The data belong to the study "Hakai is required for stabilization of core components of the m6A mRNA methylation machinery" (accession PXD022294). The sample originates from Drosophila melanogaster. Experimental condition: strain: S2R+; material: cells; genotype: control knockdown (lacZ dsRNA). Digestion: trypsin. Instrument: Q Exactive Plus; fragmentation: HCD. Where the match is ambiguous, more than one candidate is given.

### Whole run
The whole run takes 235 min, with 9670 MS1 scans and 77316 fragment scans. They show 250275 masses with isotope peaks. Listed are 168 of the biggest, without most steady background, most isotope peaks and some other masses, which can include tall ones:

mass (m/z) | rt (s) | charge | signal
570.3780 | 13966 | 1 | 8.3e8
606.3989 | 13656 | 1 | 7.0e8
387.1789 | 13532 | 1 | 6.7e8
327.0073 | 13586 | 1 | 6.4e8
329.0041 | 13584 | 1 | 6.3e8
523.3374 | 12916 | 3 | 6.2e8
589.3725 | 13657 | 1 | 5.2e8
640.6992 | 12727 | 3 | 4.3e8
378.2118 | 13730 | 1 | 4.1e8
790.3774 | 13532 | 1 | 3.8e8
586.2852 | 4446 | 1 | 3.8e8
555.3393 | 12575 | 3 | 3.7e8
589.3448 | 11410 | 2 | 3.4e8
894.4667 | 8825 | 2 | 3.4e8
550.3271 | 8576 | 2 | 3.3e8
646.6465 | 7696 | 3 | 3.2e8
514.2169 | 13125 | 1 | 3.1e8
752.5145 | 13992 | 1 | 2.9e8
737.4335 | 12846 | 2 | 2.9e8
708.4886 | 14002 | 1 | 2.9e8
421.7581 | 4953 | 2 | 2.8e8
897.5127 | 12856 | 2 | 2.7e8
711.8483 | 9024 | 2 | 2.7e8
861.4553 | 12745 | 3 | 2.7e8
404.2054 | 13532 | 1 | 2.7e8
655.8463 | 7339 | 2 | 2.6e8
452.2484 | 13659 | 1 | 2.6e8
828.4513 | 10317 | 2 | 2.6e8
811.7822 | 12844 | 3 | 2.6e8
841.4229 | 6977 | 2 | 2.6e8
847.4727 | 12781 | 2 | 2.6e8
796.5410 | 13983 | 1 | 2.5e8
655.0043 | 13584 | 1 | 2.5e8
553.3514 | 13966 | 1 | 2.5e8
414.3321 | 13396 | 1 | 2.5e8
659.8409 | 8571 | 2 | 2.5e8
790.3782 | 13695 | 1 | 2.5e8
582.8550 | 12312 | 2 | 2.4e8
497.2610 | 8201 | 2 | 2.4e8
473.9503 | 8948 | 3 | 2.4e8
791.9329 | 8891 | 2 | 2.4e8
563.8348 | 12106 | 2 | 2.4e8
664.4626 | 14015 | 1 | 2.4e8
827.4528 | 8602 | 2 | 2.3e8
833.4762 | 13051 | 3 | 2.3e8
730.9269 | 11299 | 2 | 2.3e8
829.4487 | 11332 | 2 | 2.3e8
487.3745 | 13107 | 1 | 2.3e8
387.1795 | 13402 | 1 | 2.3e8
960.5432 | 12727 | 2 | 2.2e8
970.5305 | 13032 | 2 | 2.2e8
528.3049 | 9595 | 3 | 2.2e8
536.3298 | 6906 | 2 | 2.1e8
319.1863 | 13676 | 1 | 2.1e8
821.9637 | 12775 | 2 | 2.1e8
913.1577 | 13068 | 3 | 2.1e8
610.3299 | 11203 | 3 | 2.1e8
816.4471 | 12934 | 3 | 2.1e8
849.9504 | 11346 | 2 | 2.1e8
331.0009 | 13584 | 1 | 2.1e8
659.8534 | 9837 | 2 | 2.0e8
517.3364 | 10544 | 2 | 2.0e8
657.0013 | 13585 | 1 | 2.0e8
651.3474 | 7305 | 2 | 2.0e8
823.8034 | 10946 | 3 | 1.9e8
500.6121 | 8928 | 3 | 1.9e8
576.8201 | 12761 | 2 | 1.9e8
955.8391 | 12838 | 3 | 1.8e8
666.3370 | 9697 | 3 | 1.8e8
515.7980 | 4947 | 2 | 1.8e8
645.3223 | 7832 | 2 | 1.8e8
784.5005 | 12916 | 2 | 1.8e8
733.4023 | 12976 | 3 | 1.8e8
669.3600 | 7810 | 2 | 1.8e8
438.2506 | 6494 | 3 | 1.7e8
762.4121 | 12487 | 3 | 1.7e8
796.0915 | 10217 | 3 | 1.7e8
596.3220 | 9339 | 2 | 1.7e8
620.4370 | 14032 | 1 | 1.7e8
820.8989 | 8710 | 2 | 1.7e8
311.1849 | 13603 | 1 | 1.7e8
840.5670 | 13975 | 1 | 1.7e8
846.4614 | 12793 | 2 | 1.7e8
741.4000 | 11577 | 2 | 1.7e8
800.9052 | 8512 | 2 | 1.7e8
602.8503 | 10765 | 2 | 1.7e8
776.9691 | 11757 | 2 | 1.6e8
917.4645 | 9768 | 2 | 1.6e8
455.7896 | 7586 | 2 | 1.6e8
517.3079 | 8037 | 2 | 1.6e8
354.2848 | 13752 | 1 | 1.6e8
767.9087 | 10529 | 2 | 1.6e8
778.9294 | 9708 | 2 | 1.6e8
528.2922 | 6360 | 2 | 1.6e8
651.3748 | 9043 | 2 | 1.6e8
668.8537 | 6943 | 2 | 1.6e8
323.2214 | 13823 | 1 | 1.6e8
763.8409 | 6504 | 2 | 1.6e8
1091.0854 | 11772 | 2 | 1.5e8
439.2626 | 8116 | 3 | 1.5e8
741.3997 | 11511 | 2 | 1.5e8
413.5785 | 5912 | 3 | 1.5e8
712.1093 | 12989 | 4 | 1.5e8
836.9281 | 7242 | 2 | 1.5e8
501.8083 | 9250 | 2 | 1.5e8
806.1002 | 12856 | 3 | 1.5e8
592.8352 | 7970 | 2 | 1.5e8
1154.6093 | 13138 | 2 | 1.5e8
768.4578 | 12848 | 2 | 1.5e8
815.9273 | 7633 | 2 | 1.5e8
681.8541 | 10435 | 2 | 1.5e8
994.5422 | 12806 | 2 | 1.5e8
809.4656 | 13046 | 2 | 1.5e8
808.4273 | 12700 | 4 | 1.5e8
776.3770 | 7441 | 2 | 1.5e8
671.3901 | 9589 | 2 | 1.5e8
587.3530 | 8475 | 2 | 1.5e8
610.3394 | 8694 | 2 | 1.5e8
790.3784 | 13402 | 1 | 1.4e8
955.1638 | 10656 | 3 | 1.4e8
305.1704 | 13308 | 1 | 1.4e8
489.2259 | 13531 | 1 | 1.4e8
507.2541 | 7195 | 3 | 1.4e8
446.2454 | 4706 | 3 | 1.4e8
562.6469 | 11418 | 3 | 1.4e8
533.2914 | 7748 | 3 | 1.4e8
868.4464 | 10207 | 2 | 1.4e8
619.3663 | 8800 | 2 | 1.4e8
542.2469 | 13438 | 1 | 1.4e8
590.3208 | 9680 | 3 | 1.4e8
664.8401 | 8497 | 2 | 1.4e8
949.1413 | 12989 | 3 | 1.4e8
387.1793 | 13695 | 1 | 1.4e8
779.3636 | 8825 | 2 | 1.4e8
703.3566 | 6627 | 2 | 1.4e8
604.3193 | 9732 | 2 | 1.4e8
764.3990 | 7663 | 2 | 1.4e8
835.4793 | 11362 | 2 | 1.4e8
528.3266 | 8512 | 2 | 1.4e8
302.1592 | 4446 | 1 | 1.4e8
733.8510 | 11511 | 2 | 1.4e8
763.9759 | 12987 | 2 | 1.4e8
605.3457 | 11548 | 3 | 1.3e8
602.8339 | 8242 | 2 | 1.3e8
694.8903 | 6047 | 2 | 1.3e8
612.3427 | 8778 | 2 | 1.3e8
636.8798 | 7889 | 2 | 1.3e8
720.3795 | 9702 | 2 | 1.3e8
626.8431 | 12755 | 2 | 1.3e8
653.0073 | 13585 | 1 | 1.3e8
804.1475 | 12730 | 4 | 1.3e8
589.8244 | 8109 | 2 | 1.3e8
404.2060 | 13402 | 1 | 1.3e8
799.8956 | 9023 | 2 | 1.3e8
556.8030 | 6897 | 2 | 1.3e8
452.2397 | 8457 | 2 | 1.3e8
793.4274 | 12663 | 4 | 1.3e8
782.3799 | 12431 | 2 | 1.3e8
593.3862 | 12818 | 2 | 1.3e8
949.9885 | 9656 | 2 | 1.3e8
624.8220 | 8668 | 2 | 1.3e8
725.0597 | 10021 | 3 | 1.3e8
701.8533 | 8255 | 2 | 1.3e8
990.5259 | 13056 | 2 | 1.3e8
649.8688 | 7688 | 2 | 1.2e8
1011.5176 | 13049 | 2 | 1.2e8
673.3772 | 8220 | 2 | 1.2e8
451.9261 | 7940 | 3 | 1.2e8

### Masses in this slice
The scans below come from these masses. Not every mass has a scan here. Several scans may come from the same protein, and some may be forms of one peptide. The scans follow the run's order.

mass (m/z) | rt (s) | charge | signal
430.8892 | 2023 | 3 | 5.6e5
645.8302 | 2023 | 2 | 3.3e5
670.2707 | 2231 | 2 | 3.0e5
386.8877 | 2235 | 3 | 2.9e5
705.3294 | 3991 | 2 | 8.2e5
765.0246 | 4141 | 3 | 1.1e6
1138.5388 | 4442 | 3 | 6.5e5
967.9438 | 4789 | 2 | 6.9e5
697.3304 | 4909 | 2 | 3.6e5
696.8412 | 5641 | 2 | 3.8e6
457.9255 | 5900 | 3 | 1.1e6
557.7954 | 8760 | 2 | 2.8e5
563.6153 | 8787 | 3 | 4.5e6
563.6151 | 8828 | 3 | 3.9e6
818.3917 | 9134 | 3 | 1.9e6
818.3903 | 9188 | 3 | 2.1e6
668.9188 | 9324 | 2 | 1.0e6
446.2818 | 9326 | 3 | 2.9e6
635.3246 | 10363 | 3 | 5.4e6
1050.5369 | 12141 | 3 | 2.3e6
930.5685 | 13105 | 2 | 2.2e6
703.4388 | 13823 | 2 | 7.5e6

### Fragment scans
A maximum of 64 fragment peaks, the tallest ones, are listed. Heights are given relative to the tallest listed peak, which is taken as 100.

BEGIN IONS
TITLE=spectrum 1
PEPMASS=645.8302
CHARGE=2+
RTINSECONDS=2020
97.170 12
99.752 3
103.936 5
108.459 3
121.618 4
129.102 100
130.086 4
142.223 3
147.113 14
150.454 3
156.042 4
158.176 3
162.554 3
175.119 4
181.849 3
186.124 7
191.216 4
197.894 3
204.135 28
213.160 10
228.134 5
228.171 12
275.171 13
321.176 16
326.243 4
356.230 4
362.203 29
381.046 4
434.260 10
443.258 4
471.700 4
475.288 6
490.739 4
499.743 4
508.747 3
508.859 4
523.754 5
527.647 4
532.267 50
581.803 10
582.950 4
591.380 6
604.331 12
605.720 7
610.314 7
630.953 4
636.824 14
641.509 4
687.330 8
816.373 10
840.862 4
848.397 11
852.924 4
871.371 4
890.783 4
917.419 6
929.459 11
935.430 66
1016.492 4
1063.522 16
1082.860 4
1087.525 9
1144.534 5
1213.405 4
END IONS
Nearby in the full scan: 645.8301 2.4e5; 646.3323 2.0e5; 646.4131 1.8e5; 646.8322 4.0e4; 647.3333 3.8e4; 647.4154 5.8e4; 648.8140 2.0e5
Interpretation: AGVKSEDEISAGK
Confidence in the match: secure, 99%
Other contenders: nothing close
Protein: Uncharacterized protein, isoform G (CG5741, M9PHU7)
Matched peaks: [(147.113, "y1 +K"), (204.135, "y2 +G"), (275.171, "y3 +A"), (362.203, "y4 +S"), (475.288, "y5 +I"), (604.331, "y6 +E"), (848.397, "y8 +ED"), (935.430, "y9 +S"), (1063.522, "y10 +K"), (532.267, "y10++"), (581.803, "y11++ +V"), (610.314, "y12++ +G"), (228.134, "b3 +AGV"), (356.230, "b4 +K"), (443.258, "b5 +S"), (687.330, "b7 +ED"), (816.373, "b8 +E"), (929.459, "b9 +I"), (1016.492, "b10 +S"), (508.747, "b10++"), (1087.525, "b11 +A"), (129.102, "y1-H2O"), (130.086, "y1-NH3"), (186.124, "y2-H2O"), (917.419, "y9-H2O"), (523.754, "y10-NH3++"), (499.743, "b10-H2O++"), (636.824, "precursor-H2O++"), (228.171, "int VK")]

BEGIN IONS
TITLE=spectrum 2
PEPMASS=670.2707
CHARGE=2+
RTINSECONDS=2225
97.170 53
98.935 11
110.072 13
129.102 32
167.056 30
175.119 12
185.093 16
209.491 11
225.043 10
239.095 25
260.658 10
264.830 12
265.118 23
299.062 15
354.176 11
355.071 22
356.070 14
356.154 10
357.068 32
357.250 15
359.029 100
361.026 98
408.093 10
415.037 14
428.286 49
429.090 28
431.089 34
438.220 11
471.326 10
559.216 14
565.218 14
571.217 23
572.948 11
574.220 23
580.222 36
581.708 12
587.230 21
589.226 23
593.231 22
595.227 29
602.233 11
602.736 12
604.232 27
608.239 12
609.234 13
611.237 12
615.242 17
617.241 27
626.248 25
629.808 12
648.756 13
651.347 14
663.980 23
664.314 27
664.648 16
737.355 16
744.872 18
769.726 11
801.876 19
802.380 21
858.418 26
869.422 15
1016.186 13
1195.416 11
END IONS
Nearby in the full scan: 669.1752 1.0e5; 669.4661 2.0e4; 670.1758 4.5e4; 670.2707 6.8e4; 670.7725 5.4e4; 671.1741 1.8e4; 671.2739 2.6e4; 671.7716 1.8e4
Interpretation: not identified

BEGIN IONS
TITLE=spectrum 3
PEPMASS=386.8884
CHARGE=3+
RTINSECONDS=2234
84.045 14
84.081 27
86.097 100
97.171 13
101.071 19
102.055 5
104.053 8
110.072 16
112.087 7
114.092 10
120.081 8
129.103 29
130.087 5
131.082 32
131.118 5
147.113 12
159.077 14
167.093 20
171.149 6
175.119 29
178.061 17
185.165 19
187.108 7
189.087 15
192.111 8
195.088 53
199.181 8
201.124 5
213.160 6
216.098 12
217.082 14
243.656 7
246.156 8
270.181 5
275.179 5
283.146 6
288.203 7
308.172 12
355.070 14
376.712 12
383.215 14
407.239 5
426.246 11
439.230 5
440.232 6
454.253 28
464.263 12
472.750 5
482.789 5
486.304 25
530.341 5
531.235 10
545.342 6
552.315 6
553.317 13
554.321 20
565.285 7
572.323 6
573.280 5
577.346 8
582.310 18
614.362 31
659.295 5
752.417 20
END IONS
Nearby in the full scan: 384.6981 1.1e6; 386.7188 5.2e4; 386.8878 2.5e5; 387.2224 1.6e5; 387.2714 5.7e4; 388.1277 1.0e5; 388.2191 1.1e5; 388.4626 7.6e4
Interpretation: GHIVGLQAHAR
Confidence in the match: secure, 99%
Other contenders: nothing close
Protein: Myosin-VIIa (ck, Q9V3Z6)
Matched peaks: [(175.119, "y1 +R"), (246.156, "y2 +A"), (383.215, "y3 +H"), (192.111, "y3++"), (454.253, "y4 +A"), (582.310, "y5 +Q"), (752.417, "y7 +GL"), (376.712, "y7++"), (426.246, "y8++ +V"), (482.789, "y9++ +I"), (195.088, "b2 +GH"), (308.172, "b3 +I"), (407.239, "b4 +V"), (464.263, "b5 +G"), (577.346, "b6 +L"), (565.285, "y5-NH3"), (283.146, "y5-NH3++"), (167.093, "a2"), (185.165, "int IV-CO"), (213.160, "int IV"), (270.181, "int IVG"), (84.045, "Q-NH3 immonium"), (86.097, "L/I immonium"), (101.071, "Q immonium"), (110.072, "H immonium"), (112.087, "R-NH3 immonium")]

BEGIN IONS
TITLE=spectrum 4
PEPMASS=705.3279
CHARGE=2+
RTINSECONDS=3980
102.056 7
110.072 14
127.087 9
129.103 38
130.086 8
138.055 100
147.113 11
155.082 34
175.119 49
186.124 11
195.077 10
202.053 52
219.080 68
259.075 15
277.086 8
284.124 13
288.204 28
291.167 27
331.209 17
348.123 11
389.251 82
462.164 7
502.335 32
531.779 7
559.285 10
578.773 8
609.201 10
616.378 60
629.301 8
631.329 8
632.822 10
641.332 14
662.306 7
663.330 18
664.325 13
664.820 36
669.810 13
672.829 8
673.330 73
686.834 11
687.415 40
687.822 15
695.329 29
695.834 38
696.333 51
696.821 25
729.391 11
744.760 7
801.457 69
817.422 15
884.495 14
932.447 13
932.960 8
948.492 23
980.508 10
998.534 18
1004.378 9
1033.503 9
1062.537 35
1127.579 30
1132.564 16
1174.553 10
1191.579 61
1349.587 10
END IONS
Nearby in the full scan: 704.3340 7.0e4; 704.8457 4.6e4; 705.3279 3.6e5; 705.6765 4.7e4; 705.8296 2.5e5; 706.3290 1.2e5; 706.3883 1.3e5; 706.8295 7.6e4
Interpretation: AM(ox)ENM(ox)NANITLR
Confidence in the match: secure, 99%
Other contenders: nothing close
Protein: Uncharacterized protein, isoform G (CG5741, M9PHU7)
Matched peaks: [(175.119, "y1 +R"), (288.204, "y2 +L"), (389.251, "y3 +T"), (502.335, "y4 +I"), (616.378, "y5 +N"), (687.415, "y6 +A"), (801.457, "y7 +N"), (948.492, "y8 +M(ox)"), (1062.537, "y9 +N"), (1191.579, "y10 +E"), (669.810, "y11++ +M(ox)"), (219.080, "b2 +AM(ox)"), (348.123, "b3 +E"), (462.164, "b4 +N"), (609.201, "b5 +M(ox)"), (884.495, "y8-CH4SO"), (998.534, "y9-CH4SO"), (1127.579, "y10-CH4SO"), (1174.553, "y10-NH3"), (155.082, "b2-CH4SO"), (284.124, "b3-CH4SO"), (1004.378, "b9-NH3"), (673.330, "precursor-CH4SO++"), (696.821, "precursor-NH3++"), (259.075, "int M(ox)E-H2O"), (277.086, "int M(ox)E"), (102.056, "E immonium")]

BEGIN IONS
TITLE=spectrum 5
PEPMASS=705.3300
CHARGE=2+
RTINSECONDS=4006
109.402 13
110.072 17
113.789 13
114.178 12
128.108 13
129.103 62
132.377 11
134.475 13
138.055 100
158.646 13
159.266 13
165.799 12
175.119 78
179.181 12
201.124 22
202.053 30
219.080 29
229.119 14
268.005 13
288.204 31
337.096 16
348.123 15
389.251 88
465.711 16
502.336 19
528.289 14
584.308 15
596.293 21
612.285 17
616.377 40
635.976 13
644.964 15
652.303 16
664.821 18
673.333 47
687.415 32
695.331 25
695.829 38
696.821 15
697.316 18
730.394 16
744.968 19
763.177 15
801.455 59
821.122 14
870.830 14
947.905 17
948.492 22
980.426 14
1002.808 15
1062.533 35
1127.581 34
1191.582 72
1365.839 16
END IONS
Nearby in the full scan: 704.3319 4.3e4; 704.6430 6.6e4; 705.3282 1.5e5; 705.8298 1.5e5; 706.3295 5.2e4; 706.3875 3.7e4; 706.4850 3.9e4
Same precursor as scan 4 and at about the same time. Recurring here: scan 4's y3, y4, y5, y6, y7, y8, y9 and y10.
Interpretation: AM(ox)ENM(ox)NANITLR
Confidence in the match: secure, 99%
Other contenders: nothing close
Protein: Uncharacterized protein, isoform G (CG5741, M9PHU7)
Matched peaks: [(175.119, "y1 +R"), (288.204, "y2 +L"), (389.251, "y3 +T"), (502.336, "y4 +I"), (616.377, "y5 +N"), (687.415, "y6 +A"), (801.455, "y7 +N"), (948.492, "y8 +M(ox)"), (1062.533, "y9 +N"), (1191.582, "y10 +E"), (596.293, "y10++"), (219.080, "b2 +AM(ox)"), (348.123, "b3 +E"), (1127.581, "y10-CH4SO"), (673.333, "precursor-CH4SO++"), (696.821, "precursor-NH3++")]

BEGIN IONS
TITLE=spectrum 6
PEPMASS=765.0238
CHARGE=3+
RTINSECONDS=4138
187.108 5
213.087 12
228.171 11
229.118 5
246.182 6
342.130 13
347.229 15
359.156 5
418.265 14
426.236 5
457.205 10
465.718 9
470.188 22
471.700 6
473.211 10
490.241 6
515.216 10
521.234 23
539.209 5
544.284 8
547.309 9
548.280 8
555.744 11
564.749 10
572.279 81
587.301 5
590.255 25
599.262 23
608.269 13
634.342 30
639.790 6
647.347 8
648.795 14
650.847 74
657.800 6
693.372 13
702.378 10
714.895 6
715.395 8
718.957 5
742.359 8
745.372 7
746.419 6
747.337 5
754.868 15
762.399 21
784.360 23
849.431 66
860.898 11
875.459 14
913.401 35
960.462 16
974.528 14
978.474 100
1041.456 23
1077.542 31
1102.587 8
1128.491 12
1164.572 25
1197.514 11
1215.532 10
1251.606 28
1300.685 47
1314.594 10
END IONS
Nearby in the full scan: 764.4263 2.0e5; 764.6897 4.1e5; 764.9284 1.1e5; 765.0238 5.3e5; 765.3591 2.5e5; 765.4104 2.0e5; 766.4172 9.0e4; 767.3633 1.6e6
Interpretation: SNRDVPDEQSSVESQSEATVK isolated at M+1
Confidence in the match: secure, 99%
Other contenders: nothing close
Protein: Uncharacterized protein, isoform G (CG5741, M9PHU7)
Matched peaks: [(246.182, "y2 +VK"), (347.229, "y3 +T"), (418.265, "y4 +A"), (547.309, "y5 +E"), (634.342, "y6 +S"), (762.399, "y7 +Q"), (849.431, "y8 +S"), (978.474, "y9 +E"), (1077.542, "y10 +V"), (1164.572, "y11 +S"), (1251.606, "y12 +S"), (860.898, "y16++"), (473.211, "b4"), (572.279, "b5 +V"), (784.360, "b7 +PD"), (913.401, "b8 +E"), (457.205, "b8++"), (1041.456, "b9 +Q"), (521.234, "b9++"), (1128.491, "b10 +S"), (564.749, "b10++"), (1215.532, "b11 +S"), (608.269, "b11++"), (1314.594, "b12 +V"), (657.800, "b12++"), (228.171, "y2-H2O"), (745.372, "y7-NH3"), (960.462, "y9-H2O"), (555.744, "b10-H2O++"), (1197.514, "b11-H2O"), (599.262, "b11-H2O++"), (648.795, "b12-H2O++"), (544.284, "a5"), (187.108, "int SV"), (213.087, "int PD"), (229.118, "int VE"), (342.130, "int PDE"), (470.188, "int PDEQ")]

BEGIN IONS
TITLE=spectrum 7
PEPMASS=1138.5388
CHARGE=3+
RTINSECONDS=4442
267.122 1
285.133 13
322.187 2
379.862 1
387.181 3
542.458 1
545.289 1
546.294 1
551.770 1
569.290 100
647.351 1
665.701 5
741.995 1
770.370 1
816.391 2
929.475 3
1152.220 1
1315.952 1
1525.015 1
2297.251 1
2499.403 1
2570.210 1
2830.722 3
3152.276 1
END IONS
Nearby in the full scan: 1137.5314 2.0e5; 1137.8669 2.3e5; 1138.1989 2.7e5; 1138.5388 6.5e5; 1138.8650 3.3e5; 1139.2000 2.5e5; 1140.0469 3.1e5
Interpretation: none found

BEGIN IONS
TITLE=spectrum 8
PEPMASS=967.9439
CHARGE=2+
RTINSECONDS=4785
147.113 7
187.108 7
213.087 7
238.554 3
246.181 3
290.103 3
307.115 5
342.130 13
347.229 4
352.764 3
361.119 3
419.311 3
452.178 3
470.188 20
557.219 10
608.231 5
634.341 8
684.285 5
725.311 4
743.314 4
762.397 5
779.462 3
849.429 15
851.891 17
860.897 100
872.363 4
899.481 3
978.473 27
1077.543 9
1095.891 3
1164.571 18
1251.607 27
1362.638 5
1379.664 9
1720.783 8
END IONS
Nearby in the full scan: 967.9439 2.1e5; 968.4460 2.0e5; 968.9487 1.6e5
Interpretation: DVPDEQSSVESQSEATVK
Confidence in the match: secure, 99%
Other contenders: nothing close
Protein: Uncharacterized protein, isoform G (CG5741, M9PHU7)
Matched peaks: [(147.113, "y1 +K"), (246.181, "y2 +V"), (347.229, "y3 +T"), (634.341, "y6 +SEA"), (762.397, "y7 +Q"), (849.429, "y8 +S"), (978.473, "y9 +E"), (1077.543, "y10 +V"), (1164.571, "y11 +S"), (1251.607, "y12 +S"), (1379.664, "y13 +Q"), (1720.783, "y16 +PDE"), (860.897, "y16++"), (684.285, "b6"), (1362.638, "y13-NH3"), (851.891, "y16-H2O++"), (187.108, "a2"), (213.087, "int PD"), (342.130, "int PDE"), (470.188, "int PDEQ"), (557.219, "int PDEQS")]

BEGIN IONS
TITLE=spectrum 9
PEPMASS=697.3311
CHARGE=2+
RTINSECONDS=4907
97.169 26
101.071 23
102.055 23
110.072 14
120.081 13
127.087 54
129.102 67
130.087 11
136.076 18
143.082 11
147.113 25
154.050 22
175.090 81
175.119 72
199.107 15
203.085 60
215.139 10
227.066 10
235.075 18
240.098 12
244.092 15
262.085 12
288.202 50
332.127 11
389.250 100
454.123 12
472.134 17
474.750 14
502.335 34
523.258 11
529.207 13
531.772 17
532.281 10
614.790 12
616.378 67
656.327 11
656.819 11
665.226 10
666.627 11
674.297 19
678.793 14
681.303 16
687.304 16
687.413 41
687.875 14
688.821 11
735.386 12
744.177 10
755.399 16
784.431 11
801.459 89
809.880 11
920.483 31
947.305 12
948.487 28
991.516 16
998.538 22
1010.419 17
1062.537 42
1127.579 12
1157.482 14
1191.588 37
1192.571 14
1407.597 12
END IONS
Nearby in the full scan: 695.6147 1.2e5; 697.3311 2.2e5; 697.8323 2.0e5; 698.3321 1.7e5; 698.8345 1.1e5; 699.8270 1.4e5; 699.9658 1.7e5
Compared with scan 4, this peptide measures about 15.99 Da lighter. Recurring here: that scan's y3, y4, y5, y6, y7, y8, y9 and y10. Shifted by that mass: that scan's b2 to 203.085, b3 to 332.127.
Interpretation: AMENM(ox)NANITLR
Confidence in the match: secure, 99%
Other contenders: nothing close
Protein: Uncharacterized protein, isoform G (CG5741, M9PHU7)
Matched peaks: [(175.119, "y1 +R"), (288.202, "y2 +L"), (389.250, "y3 +T"), (502.335, "y4 +I"), (616.378, "y5 +N"), (687.413, "y6 +A"), (801.459, "y7 +N"), (948.487, "y8 +M(ox)"), (474.750, "y8++"), (1062.537, "y9 +N"), (531.772, "y9++"), (1191.588, "y10 +E"), (203.085, "b2 +AM"), (332.127, "b3 +E"), (784.431, "y7-NH3"), (998.538, "y9-CH4SO"), (523.258, "y9-NH3++"), (1127.579, "y10-CH4SO"), (529.207, "b5-CH4SO"), (175.090, "a2"), (688.821, "precursor-NH3++"), (215.139, "int IT"), (244.092, "int EN"), (262.085, "int NM(ox)"), (102.055, "E immonium")]

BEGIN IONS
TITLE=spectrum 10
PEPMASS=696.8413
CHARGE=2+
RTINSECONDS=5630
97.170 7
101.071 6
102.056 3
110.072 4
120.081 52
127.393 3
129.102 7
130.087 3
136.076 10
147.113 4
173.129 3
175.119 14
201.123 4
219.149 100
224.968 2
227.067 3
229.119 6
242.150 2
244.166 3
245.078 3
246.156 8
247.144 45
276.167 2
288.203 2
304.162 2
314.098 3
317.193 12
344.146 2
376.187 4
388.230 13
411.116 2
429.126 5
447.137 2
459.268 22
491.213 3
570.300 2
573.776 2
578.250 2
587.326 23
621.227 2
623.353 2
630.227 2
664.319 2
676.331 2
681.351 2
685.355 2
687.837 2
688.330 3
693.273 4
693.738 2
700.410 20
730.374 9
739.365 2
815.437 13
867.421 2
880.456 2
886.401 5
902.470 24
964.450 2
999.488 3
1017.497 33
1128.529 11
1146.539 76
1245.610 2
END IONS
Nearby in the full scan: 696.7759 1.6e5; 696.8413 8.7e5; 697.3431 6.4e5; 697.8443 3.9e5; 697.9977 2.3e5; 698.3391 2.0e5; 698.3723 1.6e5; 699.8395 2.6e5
Interpretation: FVEDSDLQAAAAR
Confidence in the match: secure, 99%
Other contenders: nothing close
Protein: Uncharacterized protein, isoform G (CG5741, M9PHU7)
Matched peaks: [(175.119, "y1 +R"), (246.156, "y2 +A"), (317.193, "y3 +A"), (388.230, "y4 +A"), (459.268, "y5 +A"), (587.326, "y6 +Q"), (700.410, "y7 +L"), (815.437, "y8 +D"), (902.470, "y9 +S"), (1017.497, "y10 +D"), (1146.539, "y11 +E"), (573.776, "y11++"), (1245.610, "y12 +V"), (247.144, "b2 +FV"), (376.187, "b3 +E"), (491.213, "b4 +D"), (578.250, "b5 +S"), (693.273, "b6 +D"), (570.300, "y6-NH3"), (999.488, "y10-H2O"), (1128.529, "y11-H2O"), (219.149, "a2"), (687.837, "precursor-H2O++"), (688.330, "precursor-NH3++"), (201.123, "int VE-CO"), (227.067, "int ED-H2O"), (229.119, "int VE"), (242.150, "int LQ"), (245.078, "int ED"), (344.146, "int VED"), (447.137, "int EDSD"), (101.071, "Q immonium"), (102.056, "E immonium"), (120.081, "F immonium")]

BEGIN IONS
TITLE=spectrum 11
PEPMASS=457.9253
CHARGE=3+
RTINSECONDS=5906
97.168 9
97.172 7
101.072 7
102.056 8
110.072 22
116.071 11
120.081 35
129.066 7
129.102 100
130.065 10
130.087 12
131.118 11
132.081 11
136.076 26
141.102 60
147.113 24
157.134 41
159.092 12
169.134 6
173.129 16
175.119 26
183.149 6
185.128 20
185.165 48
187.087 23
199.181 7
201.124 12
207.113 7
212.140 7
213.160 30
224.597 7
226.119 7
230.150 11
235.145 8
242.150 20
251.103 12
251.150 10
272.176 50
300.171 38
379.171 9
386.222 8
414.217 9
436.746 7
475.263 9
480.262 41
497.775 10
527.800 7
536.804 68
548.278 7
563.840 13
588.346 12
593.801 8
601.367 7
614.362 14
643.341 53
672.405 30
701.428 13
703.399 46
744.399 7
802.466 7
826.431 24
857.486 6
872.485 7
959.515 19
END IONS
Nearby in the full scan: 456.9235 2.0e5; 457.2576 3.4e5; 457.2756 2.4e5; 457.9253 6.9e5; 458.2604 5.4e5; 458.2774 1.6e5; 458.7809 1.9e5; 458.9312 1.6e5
Interpretation: LWISTKPQVGDK
Confidence in the match: secure, 99%
Other contenders: nothing close
Protein: Uncharacterized protein, isoform G (CG5741, M9PHU7)
Matched peaks: [(147.113, "y1 +K"), (643.341, "y6"), (386.222, "y7++ +K"), (872.485, "y8 +T"), (436.746, "y8++"), (959.515, "y9 +S"), (480.262, "y9++"), (536.804, "y10++ +I"), (300.171, "b2 +LW"), (129.102, "y1-H2O"), (130.087, "y1-NH3"), (527.800, "y10-H2O++"), (272.176, "a2"), (101.072, "Q immonium"), (159.092, "W immonium")]

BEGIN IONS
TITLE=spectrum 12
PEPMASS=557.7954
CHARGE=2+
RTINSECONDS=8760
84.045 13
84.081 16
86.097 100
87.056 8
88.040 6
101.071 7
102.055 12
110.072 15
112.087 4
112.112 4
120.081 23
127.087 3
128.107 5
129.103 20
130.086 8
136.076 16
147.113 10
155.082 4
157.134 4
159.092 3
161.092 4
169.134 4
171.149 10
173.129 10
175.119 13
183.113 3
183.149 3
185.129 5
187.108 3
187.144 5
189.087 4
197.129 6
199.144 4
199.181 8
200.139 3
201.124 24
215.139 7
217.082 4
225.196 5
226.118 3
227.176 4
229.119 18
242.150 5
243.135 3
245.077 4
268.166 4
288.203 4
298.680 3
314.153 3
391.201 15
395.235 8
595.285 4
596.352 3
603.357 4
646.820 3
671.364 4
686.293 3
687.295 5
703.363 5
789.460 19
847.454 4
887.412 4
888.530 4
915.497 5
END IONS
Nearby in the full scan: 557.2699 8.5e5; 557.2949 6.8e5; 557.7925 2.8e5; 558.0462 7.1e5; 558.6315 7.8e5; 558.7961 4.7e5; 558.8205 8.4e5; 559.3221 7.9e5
Interpretation: TSEGFSLFVK
Confidence in the match: uncertain, 40%
Other contenders: other [uncertain, 60%]
Protein: Myosin-VIIa (ck, Q9V3Z6), if the peptide is right
Matched peaks: [(147.113, "y1 +K"), (189.087, "b2 +TS"), (129.103, "y1-H2O"), (130.086, "y1-NH3"), (161.092, "a2"), (84.045, "E-H2O immonium"), (84.081, "K-NH3 immonium"), (86.097, "L/I immonium"), (102.055, "E immonium"), (120.081, "F immonium")]

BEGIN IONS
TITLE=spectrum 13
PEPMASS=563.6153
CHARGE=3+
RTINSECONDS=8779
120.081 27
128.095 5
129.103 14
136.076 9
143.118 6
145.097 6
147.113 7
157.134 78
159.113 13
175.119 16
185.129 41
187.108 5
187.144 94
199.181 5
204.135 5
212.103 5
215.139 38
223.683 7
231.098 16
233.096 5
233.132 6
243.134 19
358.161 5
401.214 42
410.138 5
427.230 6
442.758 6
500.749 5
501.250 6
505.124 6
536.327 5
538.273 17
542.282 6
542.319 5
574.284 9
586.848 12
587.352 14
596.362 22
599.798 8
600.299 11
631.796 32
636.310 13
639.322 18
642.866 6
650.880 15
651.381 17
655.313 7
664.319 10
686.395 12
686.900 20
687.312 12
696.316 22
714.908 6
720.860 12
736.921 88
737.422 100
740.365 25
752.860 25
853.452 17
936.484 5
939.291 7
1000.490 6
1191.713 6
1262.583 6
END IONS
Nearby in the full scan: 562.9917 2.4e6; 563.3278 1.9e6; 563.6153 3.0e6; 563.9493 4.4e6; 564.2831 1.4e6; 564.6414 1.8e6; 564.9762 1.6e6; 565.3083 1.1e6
Interpretation: ALLEDFM(ox)LTTHPER
Confidence in the match: secure, 99%
Other contenders: nothing close
Protein: Uncharacterized protein, isoform G (CG5741, M9PHU7)
Matched peaks: [(175.119, "y1 +R"), (401.214, "y3 +PE"), (538.273, "y4 +H"), (639.322, "y5 +T"), (740.365, "y6 +T"), (853.452, "y7 +L"), (427.230, "y7++"), (1000.490, "y8 +M(ox)"), (500.749, "y8++"), (574.284, "y9++ +F"), (1262.583, "y10 +D"), (631.796, "y10++"), (696.316, "y11++ +E"), (752.860, "y12++ +L"), (185.129, "b2 +AL"), (542.282, "b5 +LED"), (936.484, "y8-CH4SO"), (599.798, "y10-CH4SO++"), (664.319, "y11-CH4SO++"), (687.312, "y11-H2O++"), (720.860, "y12-CH4SO++"), (157.134, "a2"), (358.161, "int LED"), (410.138, "int DFM(ox)"), (120.081, "F immonium"), (501.250, "y8++ iso1"), (600.299, "y10-CH4SO++ iso1")]

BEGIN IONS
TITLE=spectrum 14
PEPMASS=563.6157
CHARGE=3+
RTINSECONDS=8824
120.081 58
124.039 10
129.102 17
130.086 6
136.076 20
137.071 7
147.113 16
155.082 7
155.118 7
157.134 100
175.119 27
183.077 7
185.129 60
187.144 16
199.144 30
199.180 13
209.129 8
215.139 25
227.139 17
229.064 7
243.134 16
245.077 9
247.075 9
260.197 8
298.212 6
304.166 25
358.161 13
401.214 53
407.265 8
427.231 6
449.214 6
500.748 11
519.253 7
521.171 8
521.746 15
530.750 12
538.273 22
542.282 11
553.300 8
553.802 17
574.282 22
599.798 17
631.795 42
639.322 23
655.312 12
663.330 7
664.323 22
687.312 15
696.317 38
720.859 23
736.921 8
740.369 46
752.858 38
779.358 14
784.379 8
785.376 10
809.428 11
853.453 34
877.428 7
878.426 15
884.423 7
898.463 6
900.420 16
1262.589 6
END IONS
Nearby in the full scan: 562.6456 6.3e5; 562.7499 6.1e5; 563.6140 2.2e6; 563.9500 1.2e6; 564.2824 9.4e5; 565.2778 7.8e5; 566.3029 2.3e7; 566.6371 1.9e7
Same precursor as scan 13. Shared peaks include that scan's y7, y7++, y8++, y9++, y10, y10++, y11++ and y12++.
Interpretation: ALLEDFM(ox)LTTHPER
Confidence in the match: secure, 99%
Other contenders: nothing close
Protein: Uncharacterized protein, isoform G (CG5741, M9PHU7)
Matched peaks: [(175.119, "y1 +R"), (401.214, "y3 +PE"), (538.273, "y4 +H"), (639.322, "y5 +T"), (740.369, "y6 +T"), (853.453, "y7 +L"), (427.231, "y7++"), (500.748, "y8++ +M(ox)"), (574.282, "y9++ +F"), (1262.589, "y10 +D"), (631.795, "y10++"), (696.317, "y11++ +E"), (752.858, "y12++ +L"), (185.129, "b2 +AL"), (298.212, "b3 +L"), (542.282, "b5 +ED"), (599.798, "y10-CH4SO++"), (664.323, "y11-CH4SO++"), (687.312, "y11-H2O++"), (720.859, "y12-CH4SO++"), (157.134, "a2"), (187.144, "int LT-CO"), (215.139, "int LT"), (243.134, "int LE"), (245.077, "int ED"), (358.161, "int LED"), (120.081, "F immonium")]

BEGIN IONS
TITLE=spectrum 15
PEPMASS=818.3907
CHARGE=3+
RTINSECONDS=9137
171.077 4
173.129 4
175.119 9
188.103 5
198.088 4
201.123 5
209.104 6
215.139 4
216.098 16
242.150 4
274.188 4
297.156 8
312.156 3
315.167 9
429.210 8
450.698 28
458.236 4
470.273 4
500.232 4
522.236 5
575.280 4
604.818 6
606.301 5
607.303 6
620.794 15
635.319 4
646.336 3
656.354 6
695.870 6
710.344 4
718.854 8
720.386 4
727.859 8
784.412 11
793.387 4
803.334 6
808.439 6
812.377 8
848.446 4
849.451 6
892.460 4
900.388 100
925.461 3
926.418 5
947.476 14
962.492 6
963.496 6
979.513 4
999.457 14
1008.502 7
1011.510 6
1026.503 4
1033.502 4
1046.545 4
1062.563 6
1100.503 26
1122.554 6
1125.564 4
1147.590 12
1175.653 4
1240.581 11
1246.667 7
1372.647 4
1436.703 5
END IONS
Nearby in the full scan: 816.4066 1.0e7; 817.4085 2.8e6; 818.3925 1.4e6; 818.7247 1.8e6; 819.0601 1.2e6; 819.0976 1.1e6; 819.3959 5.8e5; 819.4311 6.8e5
Interpretation: NTVNPDKELNDITVPC(nem)GDEVR
Confidence in the match: secure, 99%
Other contenders: nothing close
Protein: Uncharacterized protein, isoform G (CG5741, M9PHU7)
Matched peaks: [(175.119, "y1 +R"), (274.188, "y2 +V"), (575.280, "y5 +GDE"), (803.334, "y6 +C(nem)"), (900.388, "y7 +P"), (450.698, "y7++"), (999.457, "y8 +V"), (500.232, "y8++"), (1100.503, "y9 +T"), (607.303, "y10++ +I"), (216.098, "b2 +NT"), (315.167, "b3 +V"), (429.210, "b4 +N"), (1011.510, "b9"), (1125.564, "b10 +N"), (1240.581, "b11 +D"), (620.794, "b11++"), (727.859, "b13++ +IT"), (198.088, "b2-H2O"), (297.156, "b3-H2O"), (1436.703, "b13-H2O"), (718.854, "b13-H2O++"), (188.103, "a2"), (173.129, "int TV-CO"), (201.123, "int TV"), (215.139, "int IT")]

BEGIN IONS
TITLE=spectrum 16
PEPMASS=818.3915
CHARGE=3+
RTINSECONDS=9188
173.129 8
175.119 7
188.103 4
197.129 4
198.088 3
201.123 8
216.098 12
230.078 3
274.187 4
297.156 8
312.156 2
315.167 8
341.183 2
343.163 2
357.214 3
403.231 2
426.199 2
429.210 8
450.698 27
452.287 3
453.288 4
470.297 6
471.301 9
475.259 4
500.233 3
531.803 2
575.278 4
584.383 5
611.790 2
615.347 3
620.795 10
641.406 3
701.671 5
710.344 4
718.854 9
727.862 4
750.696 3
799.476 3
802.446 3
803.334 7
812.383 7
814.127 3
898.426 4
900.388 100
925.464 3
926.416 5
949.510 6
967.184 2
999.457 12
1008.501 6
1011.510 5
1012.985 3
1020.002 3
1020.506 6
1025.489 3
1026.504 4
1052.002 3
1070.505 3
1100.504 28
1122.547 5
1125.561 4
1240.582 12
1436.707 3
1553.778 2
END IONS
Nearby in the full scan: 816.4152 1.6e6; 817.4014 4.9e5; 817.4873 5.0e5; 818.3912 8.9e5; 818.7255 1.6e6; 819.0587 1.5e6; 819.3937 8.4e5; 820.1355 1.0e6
The same precursor as scan 15. The peaks in common include scan 15's y2, y5, y6, y7, y7++, y8, y8++ and y9.
Interpretation: NTVNPDKELNDITVPC(nem)GDEVR
Confidence in the match: secure, 99%
Other contenders: nothing close
Protein: Uncharacterized protein, isoform G (CG5741, M9PHU7)
Matched peaks: [(175.119, "y1 +R"), (274.187, "y2 +V"), (403.231, "y3 +E"), (575.278, "y5 +GD"), (803.334, "y6 +C(nem)"), (900.388, "y7 +P"), (450.698, "y7++"), (999.457, "y8 +V"), (500.233, "y8++"), (1100.504, "y9 +T"), (1012.985, "y17++"), (216.098, "b2 +NT"), (315.167, "b3 +V"), (429.210, "b4 +N"), (898.426, "b8"), (1011.510, "b9 +L"), (1125.561, "b10 +N"), (1240.582, "b11 +D"), (620.795, "b11++"), (727.862, "b13++ +IT"), (1553.778, "b14 +V"), (198.088, "b2-H2O"), (297.156, "b3-H2O"), (611.790, "b11-H2O++"), (1436.707, "b13-H2O"), (718.854, "b13-H2O++"), (188.103, "a2"), (812.383, "precursor-H2O+++"), (173.129, "int TV-CO"), (197.129, "int VP"), (201.123, "int TV"), (230.078, "int ND"), (341.183, "int PDK"), (343.163, "int LND"), (426.199, "int VNPD")]

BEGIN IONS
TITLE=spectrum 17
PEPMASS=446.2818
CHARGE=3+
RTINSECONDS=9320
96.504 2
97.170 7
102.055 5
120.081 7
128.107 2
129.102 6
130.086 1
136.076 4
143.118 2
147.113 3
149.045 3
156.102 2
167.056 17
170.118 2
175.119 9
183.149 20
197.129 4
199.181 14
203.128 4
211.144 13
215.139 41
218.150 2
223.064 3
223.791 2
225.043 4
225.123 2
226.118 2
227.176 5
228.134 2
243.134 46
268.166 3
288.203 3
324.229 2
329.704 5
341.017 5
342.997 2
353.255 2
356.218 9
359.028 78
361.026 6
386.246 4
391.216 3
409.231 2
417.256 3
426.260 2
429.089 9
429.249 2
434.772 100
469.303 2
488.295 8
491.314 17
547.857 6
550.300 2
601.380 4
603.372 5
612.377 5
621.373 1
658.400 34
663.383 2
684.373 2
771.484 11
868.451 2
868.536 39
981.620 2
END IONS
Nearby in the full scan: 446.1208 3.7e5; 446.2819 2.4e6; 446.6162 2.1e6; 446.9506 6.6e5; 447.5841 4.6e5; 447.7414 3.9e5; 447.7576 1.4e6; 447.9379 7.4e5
Interpretation: IELLPLGLANKR
Confidence in the match: secure, 99%
Other contenders: nothing close
Protein: Uncharacterized protein, isoform G (CG5741, M9PHU7)
Matched peaks: [(175.119, "y1 +R"), (417.256, "y3 +NK"), (488.295, "y4 +A"), (601.380, "y5 +L"), (658.400, "y6 +G"), (329.704, "y6++"), (771.484, "y7 +L"), (386.246, "y7++"), (868.536, "y8 +P"), (434.772, "y8++"), (981.620, "y9 +L"), (491.314, "y9++"), (547.857, "y10++ +L"), (612.377, "y11++ +E"), (243.134, "b2 +IE"), (356.218, "b3 +L"), (469.303, "b4 +L"), (426.260, "y8-NH3++"), (603.372, "y11-H2O++"), (225.123, "b2-H2O"), (215.139, "a2"), (183.149, "int LP-CO"), (199.181, "int LL-CO"), (211.144, "int LP"), (227.176, "int LL"), (268.166, "int PLG"), (324.229, "int LLP"), (102.055, "E immonium")]

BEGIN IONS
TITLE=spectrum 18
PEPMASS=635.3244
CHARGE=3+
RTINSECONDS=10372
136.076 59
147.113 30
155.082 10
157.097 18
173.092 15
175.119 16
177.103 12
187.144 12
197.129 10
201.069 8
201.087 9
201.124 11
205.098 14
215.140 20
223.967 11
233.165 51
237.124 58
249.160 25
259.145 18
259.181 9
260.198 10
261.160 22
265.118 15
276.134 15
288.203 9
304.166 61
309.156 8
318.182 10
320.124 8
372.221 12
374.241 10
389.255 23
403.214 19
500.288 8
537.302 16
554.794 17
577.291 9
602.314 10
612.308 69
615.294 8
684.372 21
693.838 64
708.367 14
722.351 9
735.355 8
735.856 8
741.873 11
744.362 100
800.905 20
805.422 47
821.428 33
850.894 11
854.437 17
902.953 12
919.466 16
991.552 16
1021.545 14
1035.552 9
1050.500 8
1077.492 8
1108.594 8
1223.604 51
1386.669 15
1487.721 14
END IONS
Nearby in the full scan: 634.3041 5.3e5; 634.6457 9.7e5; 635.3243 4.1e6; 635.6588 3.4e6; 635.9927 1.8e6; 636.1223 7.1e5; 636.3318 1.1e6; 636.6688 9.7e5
Interpretation: unidentified

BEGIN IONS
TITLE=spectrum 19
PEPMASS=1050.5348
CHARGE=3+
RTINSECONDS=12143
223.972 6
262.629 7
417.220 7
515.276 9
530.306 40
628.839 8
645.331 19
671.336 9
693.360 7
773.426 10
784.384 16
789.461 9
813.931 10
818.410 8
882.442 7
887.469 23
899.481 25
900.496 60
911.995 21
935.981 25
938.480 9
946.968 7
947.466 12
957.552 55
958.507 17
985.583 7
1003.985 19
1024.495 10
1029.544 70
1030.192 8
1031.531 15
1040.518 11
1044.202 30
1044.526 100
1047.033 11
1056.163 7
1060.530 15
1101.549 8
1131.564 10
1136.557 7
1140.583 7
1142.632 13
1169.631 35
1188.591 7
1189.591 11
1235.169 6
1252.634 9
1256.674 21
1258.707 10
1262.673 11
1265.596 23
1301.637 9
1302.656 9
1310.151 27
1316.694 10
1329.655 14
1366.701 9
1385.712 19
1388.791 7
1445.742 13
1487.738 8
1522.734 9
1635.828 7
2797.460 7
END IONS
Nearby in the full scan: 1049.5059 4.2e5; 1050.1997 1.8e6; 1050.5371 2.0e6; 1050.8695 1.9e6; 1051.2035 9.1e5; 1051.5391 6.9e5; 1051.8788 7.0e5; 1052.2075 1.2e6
Interpretation: unknown
Several fragments fit a peptide of similar m/z: ALLDNGAEFPDSLVQNLQR/2 at m/z 1050.54, with y4 530.306, b8 784.384, y8 957.552, y10 1169.631, y11 1316.694, y12 1445.742

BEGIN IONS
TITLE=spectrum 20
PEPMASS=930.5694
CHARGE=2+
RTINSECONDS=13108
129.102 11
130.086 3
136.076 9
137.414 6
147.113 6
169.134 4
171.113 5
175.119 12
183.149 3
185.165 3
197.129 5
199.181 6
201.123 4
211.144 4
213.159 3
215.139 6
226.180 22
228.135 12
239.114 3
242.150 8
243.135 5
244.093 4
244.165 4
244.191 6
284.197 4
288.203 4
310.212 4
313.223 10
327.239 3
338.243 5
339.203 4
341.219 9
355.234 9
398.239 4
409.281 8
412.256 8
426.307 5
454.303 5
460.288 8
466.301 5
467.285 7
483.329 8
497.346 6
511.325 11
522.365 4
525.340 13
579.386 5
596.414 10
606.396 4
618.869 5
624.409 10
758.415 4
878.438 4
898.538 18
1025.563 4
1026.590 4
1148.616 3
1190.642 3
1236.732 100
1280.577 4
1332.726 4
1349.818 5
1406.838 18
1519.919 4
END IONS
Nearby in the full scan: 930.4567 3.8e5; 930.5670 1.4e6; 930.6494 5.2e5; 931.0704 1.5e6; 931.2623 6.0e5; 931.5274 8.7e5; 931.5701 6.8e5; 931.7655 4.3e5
Interpretation: VAGLLGLPIQPLIDALTR
Confidence in the match: secure, 99%
Other contenders: nothing close
Protein: Myosin-VIIa (ck, Q9V3Z6)
Matched peaks: [(175.119, "y1 +R"), (460.288, "y4 +ALT"), (898.538, "y8"), (1026.590, "y9 +Q"), (1236.732, "y11 +PI"), (618.869, "y11++"), (1349.818, "y12 +L"), (1406.838, "y13 +G"), (1519.919, "y14 +L"), (171.113, "b2 +VA"), (228.135, "b3 +G"), (341.219, "b4 +L"), (454.303, "b5 +L"), (511.325, "b6 +G"), (624.409, "b7 +L"), (606.396, "b7-H2O"), (313.223, "a4"), (426.307, "a5"), (483.329, "a6"), (596.414, "a7"), (183.149, "int LP-CO"), (197.129, "int LT-H2O"), (211.144, "int LP"), (215.139, "int LT"), (242.150, "int IQ"), (284.197, "int GLL"), (339.203, "int PIQ"), (355.234, "int AGLL")]

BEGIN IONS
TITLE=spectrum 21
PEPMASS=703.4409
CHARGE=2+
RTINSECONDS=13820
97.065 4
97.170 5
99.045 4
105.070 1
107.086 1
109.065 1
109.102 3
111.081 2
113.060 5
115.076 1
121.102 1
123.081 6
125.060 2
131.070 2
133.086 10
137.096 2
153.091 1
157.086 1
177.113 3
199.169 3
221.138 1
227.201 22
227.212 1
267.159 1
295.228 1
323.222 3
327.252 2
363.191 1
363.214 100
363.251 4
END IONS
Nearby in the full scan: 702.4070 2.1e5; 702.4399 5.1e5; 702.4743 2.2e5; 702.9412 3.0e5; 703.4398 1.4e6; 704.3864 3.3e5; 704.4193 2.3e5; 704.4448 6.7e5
Interpretation: unidentified

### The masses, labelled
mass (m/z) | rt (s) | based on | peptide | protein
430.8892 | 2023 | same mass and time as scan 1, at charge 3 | AGVKSEDEISAGK | Uncharacterized protein, isoform G (M9PHU7)
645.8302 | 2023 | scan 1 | AGVKSEDEISAGK | Uncharacterized protein, isoform G (M9PHU7)
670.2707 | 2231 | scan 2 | unknown | -
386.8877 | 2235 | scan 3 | GHIVGLQAHAR | ck
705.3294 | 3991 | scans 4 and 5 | AM(ox)ENM(ox)NANITLR | Uncharacterized protein, isoform G (M9PHU7)
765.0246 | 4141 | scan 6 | SNRDVPDEQSSVESQSEATVK isolated at M+1 | Uncharacterized protein, isoform G (M9PHU7)
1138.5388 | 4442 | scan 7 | unknown | -
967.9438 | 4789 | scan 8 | DVPDEQSSVESQSEATVK | Uncharacterized protein, isoform G (M9PHU7)
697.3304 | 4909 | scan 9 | AMENM(ox)NANITLR | Uncharacterized protein, isoform G (M9PHU7)
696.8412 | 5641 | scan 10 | FVEDSDLQAAAAR | Uncharacterized protein, isoform G (M9PHU7)
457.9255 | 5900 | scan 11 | LWISTKPQVGDK | Uncharacterized protein, isoform G (M9PHU7)
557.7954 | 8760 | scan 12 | TSEGFSLFVK (only a guess) | ck, if the peptide is right
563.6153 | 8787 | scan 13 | ALLEDFM(ox)LTTHPER | Uncharacterized protein, isoform G (M9PHU7)
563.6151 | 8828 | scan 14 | ALLEDFM(ox)LTTHPER | Uncharacterized protein, isoform G (M9PHU7)
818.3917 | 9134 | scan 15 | NTVNPDKELNDITVPC(nem)GDEVR | Uncharacterized protein, isoform G (M9PHU7)
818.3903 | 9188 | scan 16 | NTVNPDKELNDITVPC(nem)GDEVR | Uncharacterized protein, isoform G (M9PHU7)
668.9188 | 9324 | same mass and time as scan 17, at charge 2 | IELLPLGLANKR | Uncharacterized protein, isoform G (M9PHU7)
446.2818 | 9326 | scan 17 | IELLPLGLANKR | Uncharacterized protein, isoform G (M9PHU7)
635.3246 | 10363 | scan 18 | unknown | -
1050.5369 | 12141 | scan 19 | unknown | -
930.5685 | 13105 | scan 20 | VAGLLGLPIQPLIDALTR | ck
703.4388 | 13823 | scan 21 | unknown | -

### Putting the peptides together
- Scans 1, 4, 5, 6, 8, 9, 10, 11, 13, 14, 15, 16 and 17: 9 peptides of Uncharacterized protein, isoform G (CG5741, M9PHU7). These scans cover residues 540-553, 653-664, 678-698, 739-759, 797-809, 821-833, 1144-1155 and 1187-1198 of its 1248 residues.
- Scans 3 and 20: 2 peptides of Myosin-VIIa (ck, Q9V3Z6). These scans cover residues 353-370 and 807-817 of its 2167 residues. Scan 12 may belong here too.